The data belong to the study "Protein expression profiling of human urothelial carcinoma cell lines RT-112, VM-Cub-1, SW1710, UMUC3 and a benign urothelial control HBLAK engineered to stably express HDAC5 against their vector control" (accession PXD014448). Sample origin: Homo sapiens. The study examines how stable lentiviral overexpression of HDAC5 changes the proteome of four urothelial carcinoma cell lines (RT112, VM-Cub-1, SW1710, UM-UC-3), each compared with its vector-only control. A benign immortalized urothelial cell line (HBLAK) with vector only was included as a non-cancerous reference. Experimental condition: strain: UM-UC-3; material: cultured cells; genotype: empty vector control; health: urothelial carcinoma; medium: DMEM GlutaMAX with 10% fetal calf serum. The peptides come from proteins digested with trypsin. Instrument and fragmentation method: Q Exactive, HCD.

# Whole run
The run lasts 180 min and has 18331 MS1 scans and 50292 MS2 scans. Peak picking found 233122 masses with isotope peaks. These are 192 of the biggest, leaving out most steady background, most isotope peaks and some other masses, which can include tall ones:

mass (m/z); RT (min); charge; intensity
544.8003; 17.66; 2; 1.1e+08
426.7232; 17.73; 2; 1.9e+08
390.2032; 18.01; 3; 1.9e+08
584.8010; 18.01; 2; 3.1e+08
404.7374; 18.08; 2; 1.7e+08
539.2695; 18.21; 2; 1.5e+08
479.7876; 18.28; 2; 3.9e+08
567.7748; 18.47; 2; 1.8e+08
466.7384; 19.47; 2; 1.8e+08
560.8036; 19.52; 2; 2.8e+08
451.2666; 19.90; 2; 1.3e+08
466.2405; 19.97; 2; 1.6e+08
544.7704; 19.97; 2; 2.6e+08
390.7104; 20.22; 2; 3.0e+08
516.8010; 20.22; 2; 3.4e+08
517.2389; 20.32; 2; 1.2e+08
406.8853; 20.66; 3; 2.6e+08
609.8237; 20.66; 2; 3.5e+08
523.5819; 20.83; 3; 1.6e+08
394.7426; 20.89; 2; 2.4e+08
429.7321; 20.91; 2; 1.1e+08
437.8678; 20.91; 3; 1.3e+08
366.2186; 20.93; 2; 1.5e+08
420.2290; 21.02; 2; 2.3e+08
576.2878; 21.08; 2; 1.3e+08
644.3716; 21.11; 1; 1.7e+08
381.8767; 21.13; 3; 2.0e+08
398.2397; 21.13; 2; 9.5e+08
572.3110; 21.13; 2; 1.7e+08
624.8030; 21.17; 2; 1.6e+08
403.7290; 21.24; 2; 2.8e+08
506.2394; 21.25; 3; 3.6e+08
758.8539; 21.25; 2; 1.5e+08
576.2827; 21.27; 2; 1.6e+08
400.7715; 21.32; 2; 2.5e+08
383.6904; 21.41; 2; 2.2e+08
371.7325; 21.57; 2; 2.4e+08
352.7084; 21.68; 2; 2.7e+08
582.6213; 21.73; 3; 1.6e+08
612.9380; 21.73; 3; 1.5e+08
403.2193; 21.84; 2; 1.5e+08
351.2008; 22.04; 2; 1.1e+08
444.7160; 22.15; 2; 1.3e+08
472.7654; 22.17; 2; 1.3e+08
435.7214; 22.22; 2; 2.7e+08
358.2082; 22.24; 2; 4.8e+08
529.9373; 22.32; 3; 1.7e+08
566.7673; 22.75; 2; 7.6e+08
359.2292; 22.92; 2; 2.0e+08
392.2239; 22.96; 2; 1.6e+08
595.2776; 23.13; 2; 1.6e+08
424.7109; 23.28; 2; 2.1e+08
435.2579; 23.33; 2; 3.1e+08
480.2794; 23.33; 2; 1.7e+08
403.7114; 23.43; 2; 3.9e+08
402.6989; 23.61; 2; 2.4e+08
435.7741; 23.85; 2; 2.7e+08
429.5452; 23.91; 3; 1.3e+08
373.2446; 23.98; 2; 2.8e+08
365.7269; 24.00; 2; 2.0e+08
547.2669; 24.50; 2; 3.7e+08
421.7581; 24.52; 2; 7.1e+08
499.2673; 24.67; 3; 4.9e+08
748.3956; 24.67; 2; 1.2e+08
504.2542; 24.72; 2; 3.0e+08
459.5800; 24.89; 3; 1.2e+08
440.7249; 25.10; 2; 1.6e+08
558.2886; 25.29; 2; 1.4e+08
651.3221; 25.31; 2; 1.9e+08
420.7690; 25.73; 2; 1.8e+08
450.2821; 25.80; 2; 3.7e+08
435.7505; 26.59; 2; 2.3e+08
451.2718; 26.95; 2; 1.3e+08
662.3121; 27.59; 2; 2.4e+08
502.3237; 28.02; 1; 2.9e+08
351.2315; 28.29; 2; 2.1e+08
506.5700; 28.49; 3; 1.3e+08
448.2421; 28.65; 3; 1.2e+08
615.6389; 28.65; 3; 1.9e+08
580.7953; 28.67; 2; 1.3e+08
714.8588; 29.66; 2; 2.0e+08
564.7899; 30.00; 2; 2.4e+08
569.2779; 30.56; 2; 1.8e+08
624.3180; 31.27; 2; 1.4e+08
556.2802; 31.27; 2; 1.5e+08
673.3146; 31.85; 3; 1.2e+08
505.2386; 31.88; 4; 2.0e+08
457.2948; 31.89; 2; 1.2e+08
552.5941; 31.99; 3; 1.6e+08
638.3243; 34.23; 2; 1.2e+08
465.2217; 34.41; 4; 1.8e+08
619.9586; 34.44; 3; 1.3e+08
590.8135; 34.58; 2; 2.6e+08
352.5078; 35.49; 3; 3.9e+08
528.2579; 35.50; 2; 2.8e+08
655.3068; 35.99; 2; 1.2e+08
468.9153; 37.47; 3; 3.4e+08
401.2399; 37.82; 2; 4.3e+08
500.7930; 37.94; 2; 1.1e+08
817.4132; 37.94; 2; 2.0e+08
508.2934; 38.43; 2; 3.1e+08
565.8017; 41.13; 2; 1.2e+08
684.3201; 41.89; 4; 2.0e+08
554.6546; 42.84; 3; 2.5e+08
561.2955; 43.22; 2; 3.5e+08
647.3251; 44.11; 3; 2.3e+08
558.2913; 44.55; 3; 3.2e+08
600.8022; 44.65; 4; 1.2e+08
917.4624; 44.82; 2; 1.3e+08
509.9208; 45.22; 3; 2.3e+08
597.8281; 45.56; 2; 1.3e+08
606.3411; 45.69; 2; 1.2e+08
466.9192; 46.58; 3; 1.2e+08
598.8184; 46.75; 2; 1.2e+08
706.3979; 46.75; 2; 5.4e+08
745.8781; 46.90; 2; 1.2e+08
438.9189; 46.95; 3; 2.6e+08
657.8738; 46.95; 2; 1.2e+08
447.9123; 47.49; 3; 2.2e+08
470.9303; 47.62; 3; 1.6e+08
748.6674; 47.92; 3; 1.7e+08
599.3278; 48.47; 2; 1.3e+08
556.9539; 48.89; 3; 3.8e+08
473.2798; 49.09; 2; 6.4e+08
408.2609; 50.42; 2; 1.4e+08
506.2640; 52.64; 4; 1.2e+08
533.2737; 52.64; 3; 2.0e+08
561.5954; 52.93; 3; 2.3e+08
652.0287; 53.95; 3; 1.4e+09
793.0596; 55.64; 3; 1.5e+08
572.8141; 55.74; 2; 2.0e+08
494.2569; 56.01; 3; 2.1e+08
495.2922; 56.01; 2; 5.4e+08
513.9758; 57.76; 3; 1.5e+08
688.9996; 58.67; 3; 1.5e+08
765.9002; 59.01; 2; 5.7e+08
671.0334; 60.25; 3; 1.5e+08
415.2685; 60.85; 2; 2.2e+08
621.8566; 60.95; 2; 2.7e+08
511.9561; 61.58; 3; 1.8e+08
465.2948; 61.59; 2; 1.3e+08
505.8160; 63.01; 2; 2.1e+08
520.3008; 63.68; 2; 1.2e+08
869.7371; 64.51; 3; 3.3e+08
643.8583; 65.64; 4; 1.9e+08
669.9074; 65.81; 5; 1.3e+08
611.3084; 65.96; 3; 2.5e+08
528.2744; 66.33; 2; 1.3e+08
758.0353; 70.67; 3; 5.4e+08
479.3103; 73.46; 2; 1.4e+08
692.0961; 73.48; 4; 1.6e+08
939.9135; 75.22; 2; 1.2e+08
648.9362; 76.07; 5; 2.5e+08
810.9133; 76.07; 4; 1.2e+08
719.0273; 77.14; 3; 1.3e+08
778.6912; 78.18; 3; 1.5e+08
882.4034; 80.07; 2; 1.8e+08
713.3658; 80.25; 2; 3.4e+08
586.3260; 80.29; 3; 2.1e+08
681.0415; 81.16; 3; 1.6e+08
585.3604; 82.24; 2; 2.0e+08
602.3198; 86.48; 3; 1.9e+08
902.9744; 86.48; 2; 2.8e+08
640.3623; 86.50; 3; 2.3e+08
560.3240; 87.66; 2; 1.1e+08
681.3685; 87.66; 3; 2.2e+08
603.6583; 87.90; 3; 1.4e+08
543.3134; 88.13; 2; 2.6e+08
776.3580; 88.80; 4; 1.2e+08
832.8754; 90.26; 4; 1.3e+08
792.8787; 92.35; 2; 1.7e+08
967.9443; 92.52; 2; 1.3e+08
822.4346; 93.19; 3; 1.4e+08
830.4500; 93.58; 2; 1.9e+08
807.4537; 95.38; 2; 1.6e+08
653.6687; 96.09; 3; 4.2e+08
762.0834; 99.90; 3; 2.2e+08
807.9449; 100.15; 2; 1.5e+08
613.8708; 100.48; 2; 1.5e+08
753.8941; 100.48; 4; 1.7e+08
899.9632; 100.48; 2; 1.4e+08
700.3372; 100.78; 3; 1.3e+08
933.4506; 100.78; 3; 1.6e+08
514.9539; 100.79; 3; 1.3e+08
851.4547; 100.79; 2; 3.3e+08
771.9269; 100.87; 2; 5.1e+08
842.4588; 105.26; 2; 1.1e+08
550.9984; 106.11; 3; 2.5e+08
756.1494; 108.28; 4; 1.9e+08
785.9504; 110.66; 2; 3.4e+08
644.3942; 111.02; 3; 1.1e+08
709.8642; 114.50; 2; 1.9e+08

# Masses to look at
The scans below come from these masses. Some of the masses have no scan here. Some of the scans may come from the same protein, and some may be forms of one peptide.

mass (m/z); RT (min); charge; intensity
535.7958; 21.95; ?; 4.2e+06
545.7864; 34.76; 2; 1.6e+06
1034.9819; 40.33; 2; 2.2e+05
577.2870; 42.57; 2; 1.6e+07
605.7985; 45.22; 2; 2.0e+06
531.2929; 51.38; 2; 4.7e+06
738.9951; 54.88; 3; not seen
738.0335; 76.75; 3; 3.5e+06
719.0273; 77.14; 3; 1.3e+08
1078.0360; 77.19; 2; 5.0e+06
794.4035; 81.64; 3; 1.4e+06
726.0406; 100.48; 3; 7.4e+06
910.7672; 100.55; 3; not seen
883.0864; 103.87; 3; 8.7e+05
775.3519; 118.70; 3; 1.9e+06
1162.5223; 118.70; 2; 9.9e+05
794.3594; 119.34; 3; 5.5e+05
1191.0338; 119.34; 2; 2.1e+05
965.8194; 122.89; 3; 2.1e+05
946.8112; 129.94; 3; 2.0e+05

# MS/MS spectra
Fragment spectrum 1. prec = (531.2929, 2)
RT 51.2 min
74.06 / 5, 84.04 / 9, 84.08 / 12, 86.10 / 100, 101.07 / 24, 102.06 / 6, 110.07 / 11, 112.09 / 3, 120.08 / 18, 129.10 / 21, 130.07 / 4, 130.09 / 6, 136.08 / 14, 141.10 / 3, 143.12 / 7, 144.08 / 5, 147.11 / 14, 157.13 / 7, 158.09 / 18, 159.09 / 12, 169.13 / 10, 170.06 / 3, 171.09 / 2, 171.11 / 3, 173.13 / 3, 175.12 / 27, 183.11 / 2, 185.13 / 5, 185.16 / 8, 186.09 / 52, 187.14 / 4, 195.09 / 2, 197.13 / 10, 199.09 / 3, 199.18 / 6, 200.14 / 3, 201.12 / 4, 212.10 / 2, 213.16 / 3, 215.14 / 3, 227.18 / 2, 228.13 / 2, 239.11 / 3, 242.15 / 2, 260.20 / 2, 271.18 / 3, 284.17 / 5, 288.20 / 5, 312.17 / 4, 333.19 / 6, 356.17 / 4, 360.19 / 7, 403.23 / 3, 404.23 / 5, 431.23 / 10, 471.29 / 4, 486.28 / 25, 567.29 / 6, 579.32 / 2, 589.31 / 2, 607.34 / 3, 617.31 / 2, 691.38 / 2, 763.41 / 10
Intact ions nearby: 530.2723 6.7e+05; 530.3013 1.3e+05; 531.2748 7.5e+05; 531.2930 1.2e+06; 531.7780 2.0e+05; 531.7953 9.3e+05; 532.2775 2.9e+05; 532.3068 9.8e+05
Putative IDs: {"(cam)-AGIPVYAWK": "70%"}
Marked peaks: 84.08 is immonium K-NH3 | 86.10 is immonium L/I | 101.07 is a1 | 129.10 is y1-H2O | 130.09 is y1-NH3 | 136.08 is immonium Y | 143.12 is int(GI-CO) | 147.11 is y1 | 158.09 is a2 | 159.09 is immonium W | 169.13 is int(PV-CO) | 171.11 is int(GI) | 186.09 is b2 | 197.13 is int(PV) | 271.18 is a3 | 333.19 is y2 | 360.19 is int(PVY) | 404.23 is y3 | 431.23 is int(PVYA) | 567.29 is y4 | 617.31 is int(PVYAW) | 763.41 is y6

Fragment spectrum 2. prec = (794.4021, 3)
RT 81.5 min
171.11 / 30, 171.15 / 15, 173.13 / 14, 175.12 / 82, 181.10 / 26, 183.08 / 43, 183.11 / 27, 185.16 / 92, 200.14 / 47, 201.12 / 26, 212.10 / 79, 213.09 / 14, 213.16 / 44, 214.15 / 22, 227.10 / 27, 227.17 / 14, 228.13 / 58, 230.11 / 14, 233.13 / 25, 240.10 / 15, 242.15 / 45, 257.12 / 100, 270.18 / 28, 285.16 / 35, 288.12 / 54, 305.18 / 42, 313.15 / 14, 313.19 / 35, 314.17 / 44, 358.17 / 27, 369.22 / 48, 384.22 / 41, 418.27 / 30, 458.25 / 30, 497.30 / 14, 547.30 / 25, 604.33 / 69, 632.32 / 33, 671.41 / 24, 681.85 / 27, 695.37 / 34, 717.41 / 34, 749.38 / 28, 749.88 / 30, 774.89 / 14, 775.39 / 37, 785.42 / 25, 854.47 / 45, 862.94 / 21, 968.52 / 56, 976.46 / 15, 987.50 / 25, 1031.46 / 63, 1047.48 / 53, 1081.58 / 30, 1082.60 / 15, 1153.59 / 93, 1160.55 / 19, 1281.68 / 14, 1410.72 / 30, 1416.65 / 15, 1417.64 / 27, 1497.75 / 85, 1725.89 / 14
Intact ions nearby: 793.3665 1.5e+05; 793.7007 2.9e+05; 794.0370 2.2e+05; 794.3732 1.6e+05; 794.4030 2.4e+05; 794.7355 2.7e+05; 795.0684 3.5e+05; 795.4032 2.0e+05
Putative IDs: {"(cam)-AQTEGINISEEALNHLGEIGTK": "65%"}
Marked peaks: 201.12 is y4-NH3²⁺ | 240.10 is b2-NH3 | 257.12 is b2 | 285.16 is int(GIN) | 288.12 is int(TEG) | 305.18 is y3 | 314.17 is int(EAL) | 358.17 is b3 | 418.27 is y4 | 547.30 is y5 | 604.33 is y6 | 717.41 is y7 | 749.38 is y14²⁺ | 749.88 is y14²⁺+i | 854.47 is y8 | 862.94 is y16²⁺ | 968.52 is y9 | 1281.68 is y12 | 1410.72 is y13 | 1497.75 is y14

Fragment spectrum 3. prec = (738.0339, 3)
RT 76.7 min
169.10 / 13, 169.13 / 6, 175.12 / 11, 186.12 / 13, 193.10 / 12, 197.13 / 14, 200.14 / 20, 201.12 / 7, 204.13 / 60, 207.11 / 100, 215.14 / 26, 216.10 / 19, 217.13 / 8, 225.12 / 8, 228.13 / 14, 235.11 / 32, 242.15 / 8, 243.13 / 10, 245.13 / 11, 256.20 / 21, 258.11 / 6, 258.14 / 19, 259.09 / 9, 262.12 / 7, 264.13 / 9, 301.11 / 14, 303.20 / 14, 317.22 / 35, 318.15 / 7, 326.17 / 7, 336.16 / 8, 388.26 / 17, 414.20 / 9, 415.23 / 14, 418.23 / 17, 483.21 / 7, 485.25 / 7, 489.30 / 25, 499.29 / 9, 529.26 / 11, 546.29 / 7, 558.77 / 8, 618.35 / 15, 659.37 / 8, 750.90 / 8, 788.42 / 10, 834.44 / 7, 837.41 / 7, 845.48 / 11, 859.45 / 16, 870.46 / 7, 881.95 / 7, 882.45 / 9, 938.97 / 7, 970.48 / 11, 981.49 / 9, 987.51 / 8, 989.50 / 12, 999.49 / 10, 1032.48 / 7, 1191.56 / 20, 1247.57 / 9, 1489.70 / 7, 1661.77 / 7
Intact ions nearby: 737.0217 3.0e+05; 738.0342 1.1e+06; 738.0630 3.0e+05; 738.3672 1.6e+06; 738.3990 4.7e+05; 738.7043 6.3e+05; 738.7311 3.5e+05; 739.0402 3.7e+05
Putative IDs: no reliable match

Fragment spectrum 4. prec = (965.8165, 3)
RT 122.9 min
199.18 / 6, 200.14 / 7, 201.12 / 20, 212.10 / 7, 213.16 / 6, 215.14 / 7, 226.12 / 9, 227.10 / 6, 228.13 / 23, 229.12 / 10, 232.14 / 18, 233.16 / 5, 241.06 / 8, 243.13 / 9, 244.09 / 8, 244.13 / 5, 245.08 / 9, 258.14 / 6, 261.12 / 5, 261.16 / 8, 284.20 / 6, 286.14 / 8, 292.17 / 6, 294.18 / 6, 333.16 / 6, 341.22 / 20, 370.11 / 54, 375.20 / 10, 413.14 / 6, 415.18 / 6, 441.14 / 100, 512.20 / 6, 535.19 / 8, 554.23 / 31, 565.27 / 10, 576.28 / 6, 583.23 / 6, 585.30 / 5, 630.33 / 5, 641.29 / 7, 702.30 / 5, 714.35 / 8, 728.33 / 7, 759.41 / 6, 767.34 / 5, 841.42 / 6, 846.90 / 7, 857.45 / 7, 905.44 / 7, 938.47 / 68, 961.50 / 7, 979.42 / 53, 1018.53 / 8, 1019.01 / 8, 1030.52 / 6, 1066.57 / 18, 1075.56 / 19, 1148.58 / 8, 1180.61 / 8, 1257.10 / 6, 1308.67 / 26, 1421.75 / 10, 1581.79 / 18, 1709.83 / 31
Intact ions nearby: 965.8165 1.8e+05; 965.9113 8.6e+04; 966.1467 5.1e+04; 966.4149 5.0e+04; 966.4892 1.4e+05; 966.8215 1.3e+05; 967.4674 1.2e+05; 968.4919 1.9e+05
Putative IDs: {"GDLENAFLNLVQC(cam)IQNKPLYFAD(cam)R": "30%"}
Marked peaks: 258.14 is a3 | 286.14 is b3 | 341.22 is int(LNL) | 375.20 is int(FLN) | 415.18 is b4 | 512.20 is b5-NH3 | 554.23 is int(YFAD(cam)) | 565.27 is y4 | 583.23 is b6-NH3 | 728.33 is y5 | 841.42 is y6 | 846.90 is y13-NH3²⁺ | 938.47 is y7 | 961.50 is y15²⁺ | 1018.53 is y16²⁺ | 1019.01 is b18-H2O²⁺ | 1066.57 is y8 | 1075.56 is b19-H2O²⁺ | 1148.58 is y18²⁺ | 1180.61 is y9 | 1308.67 is y10 | 1421.75 is y11 | 1581.79 is y12 | 1709.83 is y13

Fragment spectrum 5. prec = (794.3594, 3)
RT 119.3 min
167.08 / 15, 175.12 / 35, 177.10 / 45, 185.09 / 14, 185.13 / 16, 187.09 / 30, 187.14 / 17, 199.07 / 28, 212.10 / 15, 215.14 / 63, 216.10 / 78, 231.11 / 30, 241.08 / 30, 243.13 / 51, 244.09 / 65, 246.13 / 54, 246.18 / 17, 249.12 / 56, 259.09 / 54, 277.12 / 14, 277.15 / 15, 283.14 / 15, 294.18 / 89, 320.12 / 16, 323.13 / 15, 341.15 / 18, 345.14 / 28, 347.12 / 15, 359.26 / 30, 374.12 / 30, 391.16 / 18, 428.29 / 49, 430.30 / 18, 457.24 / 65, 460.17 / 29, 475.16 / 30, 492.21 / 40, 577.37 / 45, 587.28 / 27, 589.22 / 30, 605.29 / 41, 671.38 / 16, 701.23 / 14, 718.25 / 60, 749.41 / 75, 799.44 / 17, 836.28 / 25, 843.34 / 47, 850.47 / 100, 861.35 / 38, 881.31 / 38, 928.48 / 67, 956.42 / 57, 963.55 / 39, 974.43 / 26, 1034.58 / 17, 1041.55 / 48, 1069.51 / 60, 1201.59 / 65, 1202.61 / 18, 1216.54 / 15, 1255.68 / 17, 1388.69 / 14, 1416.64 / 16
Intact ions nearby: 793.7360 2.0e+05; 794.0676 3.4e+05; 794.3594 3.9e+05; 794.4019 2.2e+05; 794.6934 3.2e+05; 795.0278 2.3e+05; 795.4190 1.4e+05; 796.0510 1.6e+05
Putative IDs: {"(cam)-GETDEEYLWC(cam)IEQTLYFK": "75%"}
Marked peaks: 216.10 is a2 | 244.09 is b2 | 277.15 is y2-NH3 | 294.18 is y2 | 345.14 is b3 | 374.12 is int(DEE) | 457.24 is y3 | 460.17 is b4 | 475.16 is int(ETDE) | 589.22 is b5 | 671.38 is y5 | 718.25 is b6 | 799.44 is y6 | 881.31 is b7 | 928.48 is y7 | 1041.55 is y8 | 1201.59 is y9

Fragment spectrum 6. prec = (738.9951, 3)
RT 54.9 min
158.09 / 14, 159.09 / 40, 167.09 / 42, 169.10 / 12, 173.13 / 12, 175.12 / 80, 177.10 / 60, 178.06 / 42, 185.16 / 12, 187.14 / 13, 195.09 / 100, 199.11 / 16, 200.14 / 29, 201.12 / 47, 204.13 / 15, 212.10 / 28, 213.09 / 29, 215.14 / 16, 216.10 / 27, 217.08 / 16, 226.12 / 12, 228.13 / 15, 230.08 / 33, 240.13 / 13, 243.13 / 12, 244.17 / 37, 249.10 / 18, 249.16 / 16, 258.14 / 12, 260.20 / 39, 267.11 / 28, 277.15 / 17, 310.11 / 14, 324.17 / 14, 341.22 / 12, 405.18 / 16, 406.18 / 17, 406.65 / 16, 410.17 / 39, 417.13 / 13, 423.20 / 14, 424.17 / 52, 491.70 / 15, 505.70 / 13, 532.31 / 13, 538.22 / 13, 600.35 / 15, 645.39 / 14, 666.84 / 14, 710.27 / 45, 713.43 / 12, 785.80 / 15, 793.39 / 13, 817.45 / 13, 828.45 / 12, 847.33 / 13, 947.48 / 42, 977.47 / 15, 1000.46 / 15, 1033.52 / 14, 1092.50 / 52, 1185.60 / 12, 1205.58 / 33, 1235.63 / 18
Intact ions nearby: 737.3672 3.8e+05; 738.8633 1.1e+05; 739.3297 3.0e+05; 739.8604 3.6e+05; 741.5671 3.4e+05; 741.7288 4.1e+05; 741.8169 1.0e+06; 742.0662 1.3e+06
Putative IDs: {"GHDDLGDHYLDC(cam)GDLSNALK": "99%"}
Marked peaks: 167.09 is a2 | 195.09 is b2 | 258.14 is y5-NH3²⁺ | 260.20 is y2 | 310.11 is b3 | 423.20 is int(LGDH) | 424.17 is b8²⁺ | 505.70 is b9²⁺ | 532.31 is y5 | 538.22 is b5 | 645.39 is y6 | 710.27 is b7 | 785.80 is b14²⁺ | 817.45 is y8 | 847.33 is b8 | 977.47 is y9 | 1092.50 is y10 | 1205.58 is y11

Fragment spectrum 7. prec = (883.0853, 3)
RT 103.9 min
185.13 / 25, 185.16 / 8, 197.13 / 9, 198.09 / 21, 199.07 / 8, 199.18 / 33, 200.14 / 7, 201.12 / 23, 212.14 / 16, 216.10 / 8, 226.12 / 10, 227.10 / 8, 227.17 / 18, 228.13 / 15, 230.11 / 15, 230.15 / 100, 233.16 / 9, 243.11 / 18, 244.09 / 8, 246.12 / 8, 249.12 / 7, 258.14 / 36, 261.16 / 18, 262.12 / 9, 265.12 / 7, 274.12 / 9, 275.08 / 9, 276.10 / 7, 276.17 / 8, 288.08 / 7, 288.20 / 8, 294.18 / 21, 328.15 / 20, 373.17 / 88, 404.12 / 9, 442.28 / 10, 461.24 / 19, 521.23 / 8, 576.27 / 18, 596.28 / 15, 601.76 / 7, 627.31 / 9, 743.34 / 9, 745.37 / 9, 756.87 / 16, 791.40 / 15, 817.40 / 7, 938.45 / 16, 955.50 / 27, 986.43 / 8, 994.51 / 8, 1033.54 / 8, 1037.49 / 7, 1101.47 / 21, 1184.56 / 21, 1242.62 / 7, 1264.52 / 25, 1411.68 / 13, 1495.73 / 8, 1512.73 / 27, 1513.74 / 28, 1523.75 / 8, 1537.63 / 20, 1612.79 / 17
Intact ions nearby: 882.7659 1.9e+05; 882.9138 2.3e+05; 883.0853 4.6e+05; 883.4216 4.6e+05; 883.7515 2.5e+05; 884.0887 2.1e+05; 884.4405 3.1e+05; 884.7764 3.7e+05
Putative IDs: {"(cam)-SLDLFNC(cam)EVTNLNDYRENVFK": "40%"}
Marked peaks: 197.13 is y3²⁺ | 230.15 is a2 | 258.14 is b2 | 276.17 is y2-H2O | 294.18 is y2 | 373.17 is b3 | 404.12 is int(NC(cam)E) | 756.87 is y12²⁺ | 955.50 is y7 | 1184.56 is y9 | 1411.68 is y11 | 1495.73 is y12-NH3 | 1512.73 is y12 | 1513.74 is y12+i

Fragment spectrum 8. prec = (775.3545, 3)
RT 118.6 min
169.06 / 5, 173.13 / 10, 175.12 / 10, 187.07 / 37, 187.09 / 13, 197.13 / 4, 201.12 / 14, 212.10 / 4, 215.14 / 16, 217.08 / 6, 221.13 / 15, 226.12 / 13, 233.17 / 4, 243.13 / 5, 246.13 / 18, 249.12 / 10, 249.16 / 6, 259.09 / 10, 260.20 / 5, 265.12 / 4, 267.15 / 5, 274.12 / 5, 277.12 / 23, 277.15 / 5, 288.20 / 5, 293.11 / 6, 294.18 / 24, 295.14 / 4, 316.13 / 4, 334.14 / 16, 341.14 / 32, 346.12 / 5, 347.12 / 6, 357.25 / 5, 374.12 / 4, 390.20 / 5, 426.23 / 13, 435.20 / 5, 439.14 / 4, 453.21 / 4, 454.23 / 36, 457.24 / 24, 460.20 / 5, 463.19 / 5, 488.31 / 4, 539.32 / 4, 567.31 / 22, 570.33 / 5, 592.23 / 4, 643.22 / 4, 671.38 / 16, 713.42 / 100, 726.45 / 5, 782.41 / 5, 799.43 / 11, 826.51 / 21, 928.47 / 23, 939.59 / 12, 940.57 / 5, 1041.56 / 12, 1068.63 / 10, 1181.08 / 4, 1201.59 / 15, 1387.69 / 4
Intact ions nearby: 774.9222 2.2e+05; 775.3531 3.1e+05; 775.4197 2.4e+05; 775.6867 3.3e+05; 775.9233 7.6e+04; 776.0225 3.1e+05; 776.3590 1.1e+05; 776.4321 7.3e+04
Putative IDs: {"GETDEEYLWC(cam)IEQTLYFK": "99%"}
Marked peaks: 169.06 is b2-H2O | 187.07 is b2 | 277.15 is y2-NH3 | 294.18 is y2 | 346.12 is int(ETD) | 374.12 is int(DEE) | 457.24 is y3 | 460.20 is int(LWC(cam)) | 570.33 is y4 | 643.22 is b6-H2O | 671.38 is y5 | 782.41 is y6-NH3 | 799.43 is y6 | 928.47 is y7 | 1041.56 is y8 | 1201.59 is y9
Probable co-eluting peptide: EGFFELIPQDLIK [z=2] - 260.20 is y2 | 334.14 is b3 | 488.31 is y4 | 713.42 is y6 | 826.51 is y7 | 939.59 is y8 | 1068.63 is y9

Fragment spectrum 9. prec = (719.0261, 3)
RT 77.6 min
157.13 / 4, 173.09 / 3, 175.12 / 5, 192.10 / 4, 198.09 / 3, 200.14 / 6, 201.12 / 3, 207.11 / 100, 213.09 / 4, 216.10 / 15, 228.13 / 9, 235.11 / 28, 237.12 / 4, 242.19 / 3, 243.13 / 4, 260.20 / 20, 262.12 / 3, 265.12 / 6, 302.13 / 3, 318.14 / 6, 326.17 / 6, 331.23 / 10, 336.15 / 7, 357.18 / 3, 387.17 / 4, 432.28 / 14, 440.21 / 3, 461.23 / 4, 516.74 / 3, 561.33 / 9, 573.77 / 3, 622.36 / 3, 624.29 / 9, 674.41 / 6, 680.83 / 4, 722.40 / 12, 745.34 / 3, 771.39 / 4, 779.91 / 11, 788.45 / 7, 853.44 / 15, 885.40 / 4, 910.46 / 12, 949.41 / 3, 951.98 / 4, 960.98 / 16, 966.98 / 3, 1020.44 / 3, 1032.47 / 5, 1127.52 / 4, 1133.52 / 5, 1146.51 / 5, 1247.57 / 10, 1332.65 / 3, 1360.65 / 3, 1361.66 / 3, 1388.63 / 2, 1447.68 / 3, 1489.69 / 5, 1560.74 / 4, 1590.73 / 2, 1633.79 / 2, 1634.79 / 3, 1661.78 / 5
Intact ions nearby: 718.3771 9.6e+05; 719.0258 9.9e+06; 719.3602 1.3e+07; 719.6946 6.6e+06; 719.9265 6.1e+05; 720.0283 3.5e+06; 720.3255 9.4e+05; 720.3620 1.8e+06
Putative IDs: {"AYTNFDAERDALNIETAIK": "99%"}
Marked peaks: 173.09 is int(TA) | 198.09 is int(TN-H2O) | 200.14 is int(LN-CO) | 207.11 is a2 | 216.10 is int(TN) | 228.13 is int(LN) | 235.11 is b2 | 237.12 is int(YT-CO) | 242.19 is y2-H2O | 243.13 is int(IE) | 260.20 is y2 | 262.12 is int(NF) | 265.12 is int(YT) | 302.13 is int(ETA) | 318.14 is b3-H2O | 331.23 is y3 | 336.15 is b3 | 357.18 is int(NIE) | 432.28 is y4 | 561.33 is y5 | 622.36 is y11²⁺ | 674.41 is y6 | 722.40 is y13²⁺ | 771.39 is y14-NH3²⁺ | 779.91 is y14²⁺ | 788.45 is y7 | 853.44 is y15²⁺ | 910.46 is y16²⁺ | 951.98 is y17-H2O²⁺ | 960.98 is y17²⁺

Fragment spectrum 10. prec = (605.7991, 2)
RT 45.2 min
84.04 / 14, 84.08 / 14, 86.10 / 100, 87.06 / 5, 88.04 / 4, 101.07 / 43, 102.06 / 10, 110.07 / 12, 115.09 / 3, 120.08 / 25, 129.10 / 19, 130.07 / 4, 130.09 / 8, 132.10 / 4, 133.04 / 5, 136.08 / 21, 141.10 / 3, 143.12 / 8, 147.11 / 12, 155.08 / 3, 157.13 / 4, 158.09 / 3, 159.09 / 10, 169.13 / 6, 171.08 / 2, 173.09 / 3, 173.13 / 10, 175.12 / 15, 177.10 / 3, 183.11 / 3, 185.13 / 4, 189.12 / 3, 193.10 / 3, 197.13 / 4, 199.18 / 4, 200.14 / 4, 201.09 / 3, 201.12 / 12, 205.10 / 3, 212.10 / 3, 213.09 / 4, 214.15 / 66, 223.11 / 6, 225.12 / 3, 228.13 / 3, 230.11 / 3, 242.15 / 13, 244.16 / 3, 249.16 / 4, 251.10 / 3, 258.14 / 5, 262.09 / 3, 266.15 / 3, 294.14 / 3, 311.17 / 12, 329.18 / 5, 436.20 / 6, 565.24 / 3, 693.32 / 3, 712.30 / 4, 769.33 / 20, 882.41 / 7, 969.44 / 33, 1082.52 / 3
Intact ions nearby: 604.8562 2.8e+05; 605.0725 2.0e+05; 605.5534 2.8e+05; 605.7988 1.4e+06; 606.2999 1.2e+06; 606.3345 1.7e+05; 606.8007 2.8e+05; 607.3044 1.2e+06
Putative IDs: {"(cam)-ALSIGFETC(cam)R": "70%"}
Marked peaks: 84.04 is immonium E-H2O | 86.10 is immonium L/I | 101.07 is a1 | 102.06 is immonium E | 120.08 is immonium F | 133.04 is immonium C(cam) | 158.09 is y1-NH3 | 173.13 is int(LS-CO) | 175.12 is y1 | 177.10 is int(GF-CO) | 183.11 is int(LS-H2O) | 201.12 is int(LS) | 205.10 is int(GF) | 214.15 is a2 | 242.15 is b2 | 258.14 is int(SIG) | 262.09 is int(TC(cam)) | 311.17 is b3-H2O | 329.18 is b3 | 436.20 is y3 | 565.24 is y4 | 712.30 is y5 | 769.33 is y6 | 882.41 is y7 | 969.44 is y8

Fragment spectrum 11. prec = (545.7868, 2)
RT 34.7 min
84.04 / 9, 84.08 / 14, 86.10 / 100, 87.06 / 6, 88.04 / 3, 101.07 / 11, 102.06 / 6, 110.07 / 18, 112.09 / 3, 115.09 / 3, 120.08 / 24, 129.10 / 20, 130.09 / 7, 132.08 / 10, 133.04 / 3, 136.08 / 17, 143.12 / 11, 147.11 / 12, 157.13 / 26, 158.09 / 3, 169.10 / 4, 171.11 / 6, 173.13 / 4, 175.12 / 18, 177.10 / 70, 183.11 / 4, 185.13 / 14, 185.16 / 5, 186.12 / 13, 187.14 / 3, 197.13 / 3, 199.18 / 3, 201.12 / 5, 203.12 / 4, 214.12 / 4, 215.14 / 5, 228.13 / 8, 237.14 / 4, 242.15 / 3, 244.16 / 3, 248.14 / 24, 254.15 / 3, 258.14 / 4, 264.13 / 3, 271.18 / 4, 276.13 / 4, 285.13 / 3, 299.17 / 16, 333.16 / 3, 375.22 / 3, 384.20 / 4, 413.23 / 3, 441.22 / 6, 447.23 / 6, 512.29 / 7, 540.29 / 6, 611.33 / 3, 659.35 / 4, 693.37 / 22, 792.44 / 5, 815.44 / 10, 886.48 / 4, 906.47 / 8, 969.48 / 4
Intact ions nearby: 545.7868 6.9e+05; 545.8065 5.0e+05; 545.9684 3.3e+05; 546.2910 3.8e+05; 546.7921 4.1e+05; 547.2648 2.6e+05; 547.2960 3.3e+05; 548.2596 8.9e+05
Putative IDs: {"(cam)-FAGVFHVEK": "70%"}
Marked peaks: 84.04 is immonium E-H2O | 84.08 is immonium K-NH3 | 102.06 is immonium E | 110.07 is immonium H | 120.08 is immonium F | 129.10 is y1-H2O | 130.09 is y1-NH3 | 147.11 is y1 | 177.10 is a1 | 228.13 is int(AGV) | 248.14 is a2 | 258.14 is y2-H2O | 276.13 is b2 | 333.16 is b3 | 375.22 is y3 | 384.20 is int(VFH) | 441.22 is int(GVFH) | 512.29 is y4 | 659.35 is y5 | 815.44 is y7 | 886.48 is y8

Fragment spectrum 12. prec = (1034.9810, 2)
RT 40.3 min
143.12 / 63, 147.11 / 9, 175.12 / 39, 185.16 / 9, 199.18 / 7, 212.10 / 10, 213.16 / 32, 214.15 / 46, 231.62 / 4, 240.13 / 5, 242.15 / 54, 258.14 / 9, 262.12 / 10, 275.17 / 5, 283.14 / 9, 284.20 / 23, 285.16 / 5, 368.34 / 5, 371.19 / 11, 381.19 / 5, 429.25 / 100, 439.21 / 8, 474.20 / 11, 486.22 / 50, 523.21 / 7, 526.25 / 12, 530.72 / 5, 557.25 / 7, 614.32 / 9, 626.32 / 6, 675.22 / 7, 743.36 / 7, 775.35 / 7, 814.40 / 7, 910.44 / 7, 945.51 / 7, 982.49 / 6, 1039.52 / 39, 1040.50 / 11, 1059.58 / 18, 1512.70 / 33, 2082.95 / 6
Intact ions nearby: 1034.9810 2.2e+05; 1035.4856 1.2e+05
Putative IDs: {"(cam)-LAEDAPNFDGPAAEGQPGQK": "70%"}
Marked peaks: 143.12 is a1 | 147.11 is y1 | 212.10 is int(PN) | 214.15 is a2 | 240.13 is int(PAA) | 242.15 is b2 | 258.14 is y2-NH3 | 262.12 is int(NF) | 275.17 is y2 | 283.14 is int(APN) | 371.19 is b3 | 429.25 is y4 | 474.20 is int(PNFD) | 486.22 is b4 | 557.25 is b5 | 614.32 is y6 | 743.36 is y7 | 814.40 is y8 | 982.49 is y10 | 1039.52 is y11 | 1512.70 is y15

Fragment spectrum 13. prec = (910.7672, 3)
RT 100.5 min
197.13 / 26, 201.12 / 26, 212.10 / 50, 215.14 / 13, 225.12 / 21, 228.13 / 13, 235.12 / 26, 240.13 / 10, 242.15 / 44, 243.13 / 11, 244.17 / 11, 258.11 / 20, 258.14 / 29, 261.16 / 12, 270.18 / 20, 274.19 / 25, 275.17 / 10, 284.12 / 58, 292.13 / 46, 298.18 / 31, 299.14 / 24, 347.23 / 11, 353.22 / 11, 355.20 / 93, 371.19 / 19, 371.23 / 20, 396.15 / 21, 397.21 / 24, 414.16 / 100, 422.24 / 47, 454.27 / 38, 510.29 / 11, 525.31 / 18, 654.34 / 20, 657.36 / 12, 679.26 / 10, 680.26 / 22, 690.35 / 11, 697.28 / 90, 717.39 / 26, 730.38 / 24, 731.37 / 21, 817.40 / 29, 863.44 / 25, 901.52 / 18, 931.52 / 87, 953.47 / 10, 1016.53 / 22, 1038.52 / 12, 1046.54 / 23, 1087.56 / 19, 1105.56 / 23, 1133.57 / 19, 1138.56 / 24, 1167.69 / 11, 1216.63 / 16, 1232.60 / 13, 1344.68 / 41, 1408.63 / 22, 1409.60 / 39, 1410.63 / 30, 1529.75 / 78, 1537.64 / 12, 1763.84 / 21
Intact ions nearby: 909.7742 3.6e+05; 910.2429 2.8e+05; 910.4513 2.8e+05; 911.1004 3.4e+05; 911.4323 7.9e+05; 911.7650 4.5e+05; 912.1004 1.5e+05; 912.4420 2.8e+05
Putative IDs: {"GVYQELPNSDPADPNSDPADLIFQK": "90%"}
Marked peaks: 258.14 is y2-NH3 | 275.17 is y2 | 422.24 is y3 | 690.35 is b6 | 931.52 is y8 | 1046.54 is y9 | 1133.57 is y10 | 1344.68 is y12

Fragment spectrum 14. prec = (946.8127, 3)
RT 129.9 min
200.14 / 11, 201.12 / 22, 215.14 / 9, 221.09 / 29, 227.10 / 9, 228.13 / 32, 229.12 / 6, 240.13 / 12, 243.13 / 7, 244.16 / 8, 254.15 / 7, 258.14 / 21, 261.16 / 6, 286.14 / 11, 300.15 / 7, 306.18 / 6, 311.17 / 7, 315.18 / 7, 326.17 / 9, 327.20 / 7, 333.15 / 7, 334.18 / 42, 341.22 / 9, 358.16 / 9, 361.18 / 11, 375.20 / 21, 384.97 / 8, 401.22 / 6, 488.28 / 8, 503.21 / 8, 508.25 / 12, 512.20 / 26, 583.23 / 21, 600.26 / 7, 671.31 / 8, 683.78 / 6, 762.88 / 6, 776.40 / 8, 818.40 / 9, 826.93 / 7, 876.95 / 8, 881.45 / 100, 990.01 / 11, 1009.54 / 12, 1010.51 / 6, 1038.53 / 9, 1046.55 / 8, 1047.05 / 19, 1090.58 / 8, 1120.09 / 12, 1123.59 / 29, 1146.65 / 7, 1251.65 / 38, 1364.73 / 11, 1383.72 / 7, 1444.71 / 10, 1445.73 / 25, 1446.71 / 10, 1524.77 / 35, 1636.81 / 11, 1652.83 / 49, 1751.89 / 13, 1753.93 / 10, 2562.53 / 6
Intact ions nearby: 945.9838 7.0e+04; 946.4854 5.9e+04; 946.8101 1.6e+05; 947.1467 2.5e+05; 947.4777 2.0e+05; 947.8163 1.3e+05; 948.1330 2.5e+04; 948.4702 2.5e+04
Putative IDs: {"GDLENAFLNLVQC(cam)IQNKPLYFADR": "99%"}
Marked peaks: 200.14 is int(LN-CO) | 201.12 is int(DL-CO) | 215.14 is int(LE-CO) | 228.13 is int(LN) | 229.12 is int(DL) | 243.13 is int(LE) | 258.14 is a3 | 261.16 is int(FL) | 286.14 is b3 | 327.20 is int(NLV) | 333.15 is int(NAF) | 341.22 is int(LNL) | 358.16 is int(DLE) | 361.18 is y3 | 375.20 is int(FLN) | 508.25 is y4 | 512.20 is b5-NH3 | 583.23 is b6-NH3 | 600.26 is b6 | 671.31 is y5 | 762.88 is y12²⁺ | 818.40 is y13-NH3²⁺ | 881.45 is y7 | 990.01 is y16²⁺ | 1009.54 is y8 | 1046.55 is y17²⁺ | 1047.05 is y17²⁺+i | 1120.09 is y18²⁺ | 1123.59 is y9 | 1251.65 is y10 | 1364.73 is y11 | 1524.77 is y12 | 1652.83 is y13 | 1751.89 is y14

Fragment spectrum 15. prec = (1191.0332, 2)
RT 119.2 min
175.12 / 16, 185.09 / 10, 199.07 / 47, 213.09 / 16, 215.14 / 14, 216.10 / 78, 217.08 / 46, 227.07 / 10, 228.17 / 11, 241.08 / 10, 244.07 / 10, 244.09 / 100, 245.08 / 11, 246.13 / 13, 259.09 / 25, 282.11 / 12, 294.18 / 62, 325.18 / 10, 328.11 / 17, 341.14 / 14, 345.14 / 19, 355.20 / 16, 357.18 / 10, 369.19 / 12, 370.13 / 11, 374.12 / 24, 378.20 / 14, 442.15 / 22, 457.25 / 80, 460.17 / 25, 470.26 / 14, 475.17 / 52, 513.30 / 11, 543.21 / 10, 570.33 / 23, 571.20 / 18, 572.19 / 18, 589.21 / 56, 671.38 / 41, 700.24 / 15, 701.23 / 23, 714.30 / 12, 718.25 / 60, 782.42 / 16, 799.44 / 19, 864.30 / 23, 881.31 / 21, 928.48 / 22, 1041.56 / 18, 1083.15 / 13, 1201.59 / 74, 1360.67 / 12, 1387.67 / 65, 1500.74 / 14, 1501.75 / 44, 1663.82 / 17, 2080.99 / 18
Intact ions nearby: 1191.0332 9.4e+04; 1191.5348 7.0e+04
Relative to scan 8, the neutral mass is about 57.01 Da heavier. Recurring here: that scan's y2, y3, y4, y5, y6, y7, y8 and y9.
Putative IDs: {"(cam)-GETDEEYLWC(cam)IEQTLYFK": "55%", "GE(cam)TDEEYLWC(cam)IEQTLYFK": "10%"}
Positional isomers that this scan does not fully resolve.
Marked peaks, taking the likeliest candidate: 199.07 is int(TD-H2O) | 215.14 is int(TL) | 216.10 is a2 | 217.08 is int(TD) | 227.07 is int(DE-H2O) | 241.08 is int(EE-H2O) | 244.09 is b2 | 245.08 is int(DE) | 259.09 is int(EE) | 294.18 is y2 | 345.14 is b3 | 374.12 is int(DEE) | 378.20 is int(TLY) | 442.15 is b4-H2O | 457.25 is y3 | 460.17 is b4 | 475.17 is int(ETDE) | 570.33 is y4 | 571.20 is b5-H2O | 589.21 is b5 | 671.38 is y5 | 700.24 is b6-H2O | 718.25 is b6 | 782.42 is y6-NH3 | 799.44 is y6 | 881.31 is b7 | 928.48 is y7 | 1041.56 is y8 | 1201.59 is y9 | 1387.67 is y10 | 1500.74 is y11 | 1663.82 is y12

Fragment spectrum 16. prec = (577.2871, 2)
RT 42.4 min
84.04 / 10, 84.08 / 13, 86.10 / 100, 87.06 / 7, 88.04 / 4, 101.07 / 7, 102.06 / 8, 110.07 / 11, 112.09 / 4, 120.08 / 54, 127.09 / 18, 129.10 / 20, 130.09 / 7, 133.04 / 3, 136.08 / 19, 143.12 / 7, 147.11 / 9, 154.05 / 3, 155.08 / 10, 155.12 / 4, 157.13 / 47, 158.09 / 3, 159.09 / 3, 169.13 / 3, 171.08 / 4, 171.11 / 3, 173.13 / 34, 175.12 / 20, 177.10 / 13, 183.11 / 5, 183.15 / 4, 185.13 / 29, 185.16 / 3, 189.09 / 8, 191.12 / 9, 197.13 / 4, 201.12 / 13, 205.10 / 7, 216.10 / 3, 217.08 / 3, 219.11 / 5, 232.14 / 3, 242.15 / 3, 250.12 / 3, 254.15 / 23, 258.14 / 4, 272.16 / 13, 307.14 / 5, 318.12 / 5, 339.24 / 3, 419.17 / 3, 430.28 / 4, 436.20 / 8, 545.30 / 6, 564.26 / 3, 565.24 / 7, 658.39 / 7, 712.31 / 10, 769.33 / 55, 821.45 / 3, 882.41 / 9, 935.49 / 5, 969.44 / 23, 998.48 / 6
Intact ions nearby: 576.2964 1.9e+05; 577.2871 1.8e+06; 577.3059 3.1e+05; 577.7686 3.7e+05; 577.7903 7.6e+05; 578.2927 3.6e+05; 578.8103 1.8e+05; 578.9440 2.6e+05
Putative IDs: {"ALSIGFETC(cam)R": "99%"}
Marked peaks: 84.04 is immonium E-H2O | 86.10 is immonium L/I | 102.06 is immonium E | 112.09 is immonium R-NH3 | 120.08 is immonium F | 133.04 is immonium C(cam) | 143.12 is int(IG-CO) | 157.13 is a2 | 158.09 is y1-NH3 | 171.11 is int(IG) | 173.13 is int(LS-CO) | 175.12 is y1 | 177.10 is int(GF-CO) | 183.11 is int(LS-H2O) | 185.13 is b2 | 201.12 is int(LS) | 205.10 is int(GF) | 254.15 is b3-H2O | 258.14 is int(SIG) | 272.16 is b3 | 318.12 is y2-NH3 | 419.17 is y3-NH3 | 436.20 is y3 | 565.24 is y4 | 712.31 is y5 | 769.33 is y6 | 882.41 is y7 | 969.44 is y8

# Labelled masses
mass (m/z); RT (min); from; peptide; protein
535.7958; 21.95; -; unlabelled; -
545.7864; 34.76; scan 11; (cam)-FAGVFHVEK (uncertain); CD44, if the peptide is right
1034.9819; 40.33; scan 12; (cam)-LAEDAPNFDGPAAEGQPGQK (uncertain); EIF4G2, if the peptide is right
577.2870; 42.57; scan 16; ALSIGFETC(cam)R; CD44
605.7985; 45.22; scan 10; (cam)-ALSIGFETC(cam)R (uncertain); CD44, if the peptide is right
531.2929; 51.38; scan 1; (cam)-AGIPVYAWK (uncertain); AHCY, if the peptide is right
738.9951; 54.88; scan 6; GHDDLGDHYLDC(cam)GDLSNALK; GPS1
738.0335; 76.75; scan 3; unlabelled; -
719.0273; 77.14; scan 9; AYTNFDAERDALNIETAIK; ANXA2 (or a close relative)
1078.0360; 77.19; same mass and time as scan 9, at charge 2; AYTNFDAERDALNIETAIK; ANXA2 (or a close relative)
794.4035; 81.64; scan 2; (cam)-AQTEGINISEEALNHLGEIGTK (uncertain); RUVBL1, if the peptide is right
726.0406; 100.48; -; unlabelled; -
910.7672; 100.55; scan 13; GVYQELPNSDPADPNSDPADLIFQK; SLFN11
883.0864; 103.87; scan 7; (cam)-SLDLFNC(cam)EVTNLNDYRENVFK (only a guess); ANP32A, if the peptide is right
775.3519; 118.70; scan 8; GETDEEYLWC(cam)IEQTLYFK; AHCY
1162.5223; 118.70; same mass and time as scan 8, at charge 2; GETDEEYLWC(cam)IEQTLYFK; AHCY
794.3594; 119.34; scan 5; (cam)-GETDEEYLWC(cam)IEQTLYFK (uncertain); AHCY, if the peptide is right
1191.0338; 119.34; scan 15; (cam)-GETDEEYLWC(cam)IEQTLYFK (uncertain); AHCY, if the peptide is right
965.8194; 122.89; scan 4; GDLENAFLNLVQC(cam)IQNKPLYFAD(cam)R (only a guess); ANXA2, if the peptide is right
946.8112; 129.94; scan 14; GDLENAFLNLVQC(cam)IQNKPLYFADR; ANXA2

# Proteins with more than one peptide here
- Scans 9 and 14: 2 peptides of Annexin A2 (ANXA2, P07355). These scans cover residues 29-47 and 250-273 of its 339 residues. 1 of the peptides could also come from a close relative. Scan 4 may belong here too.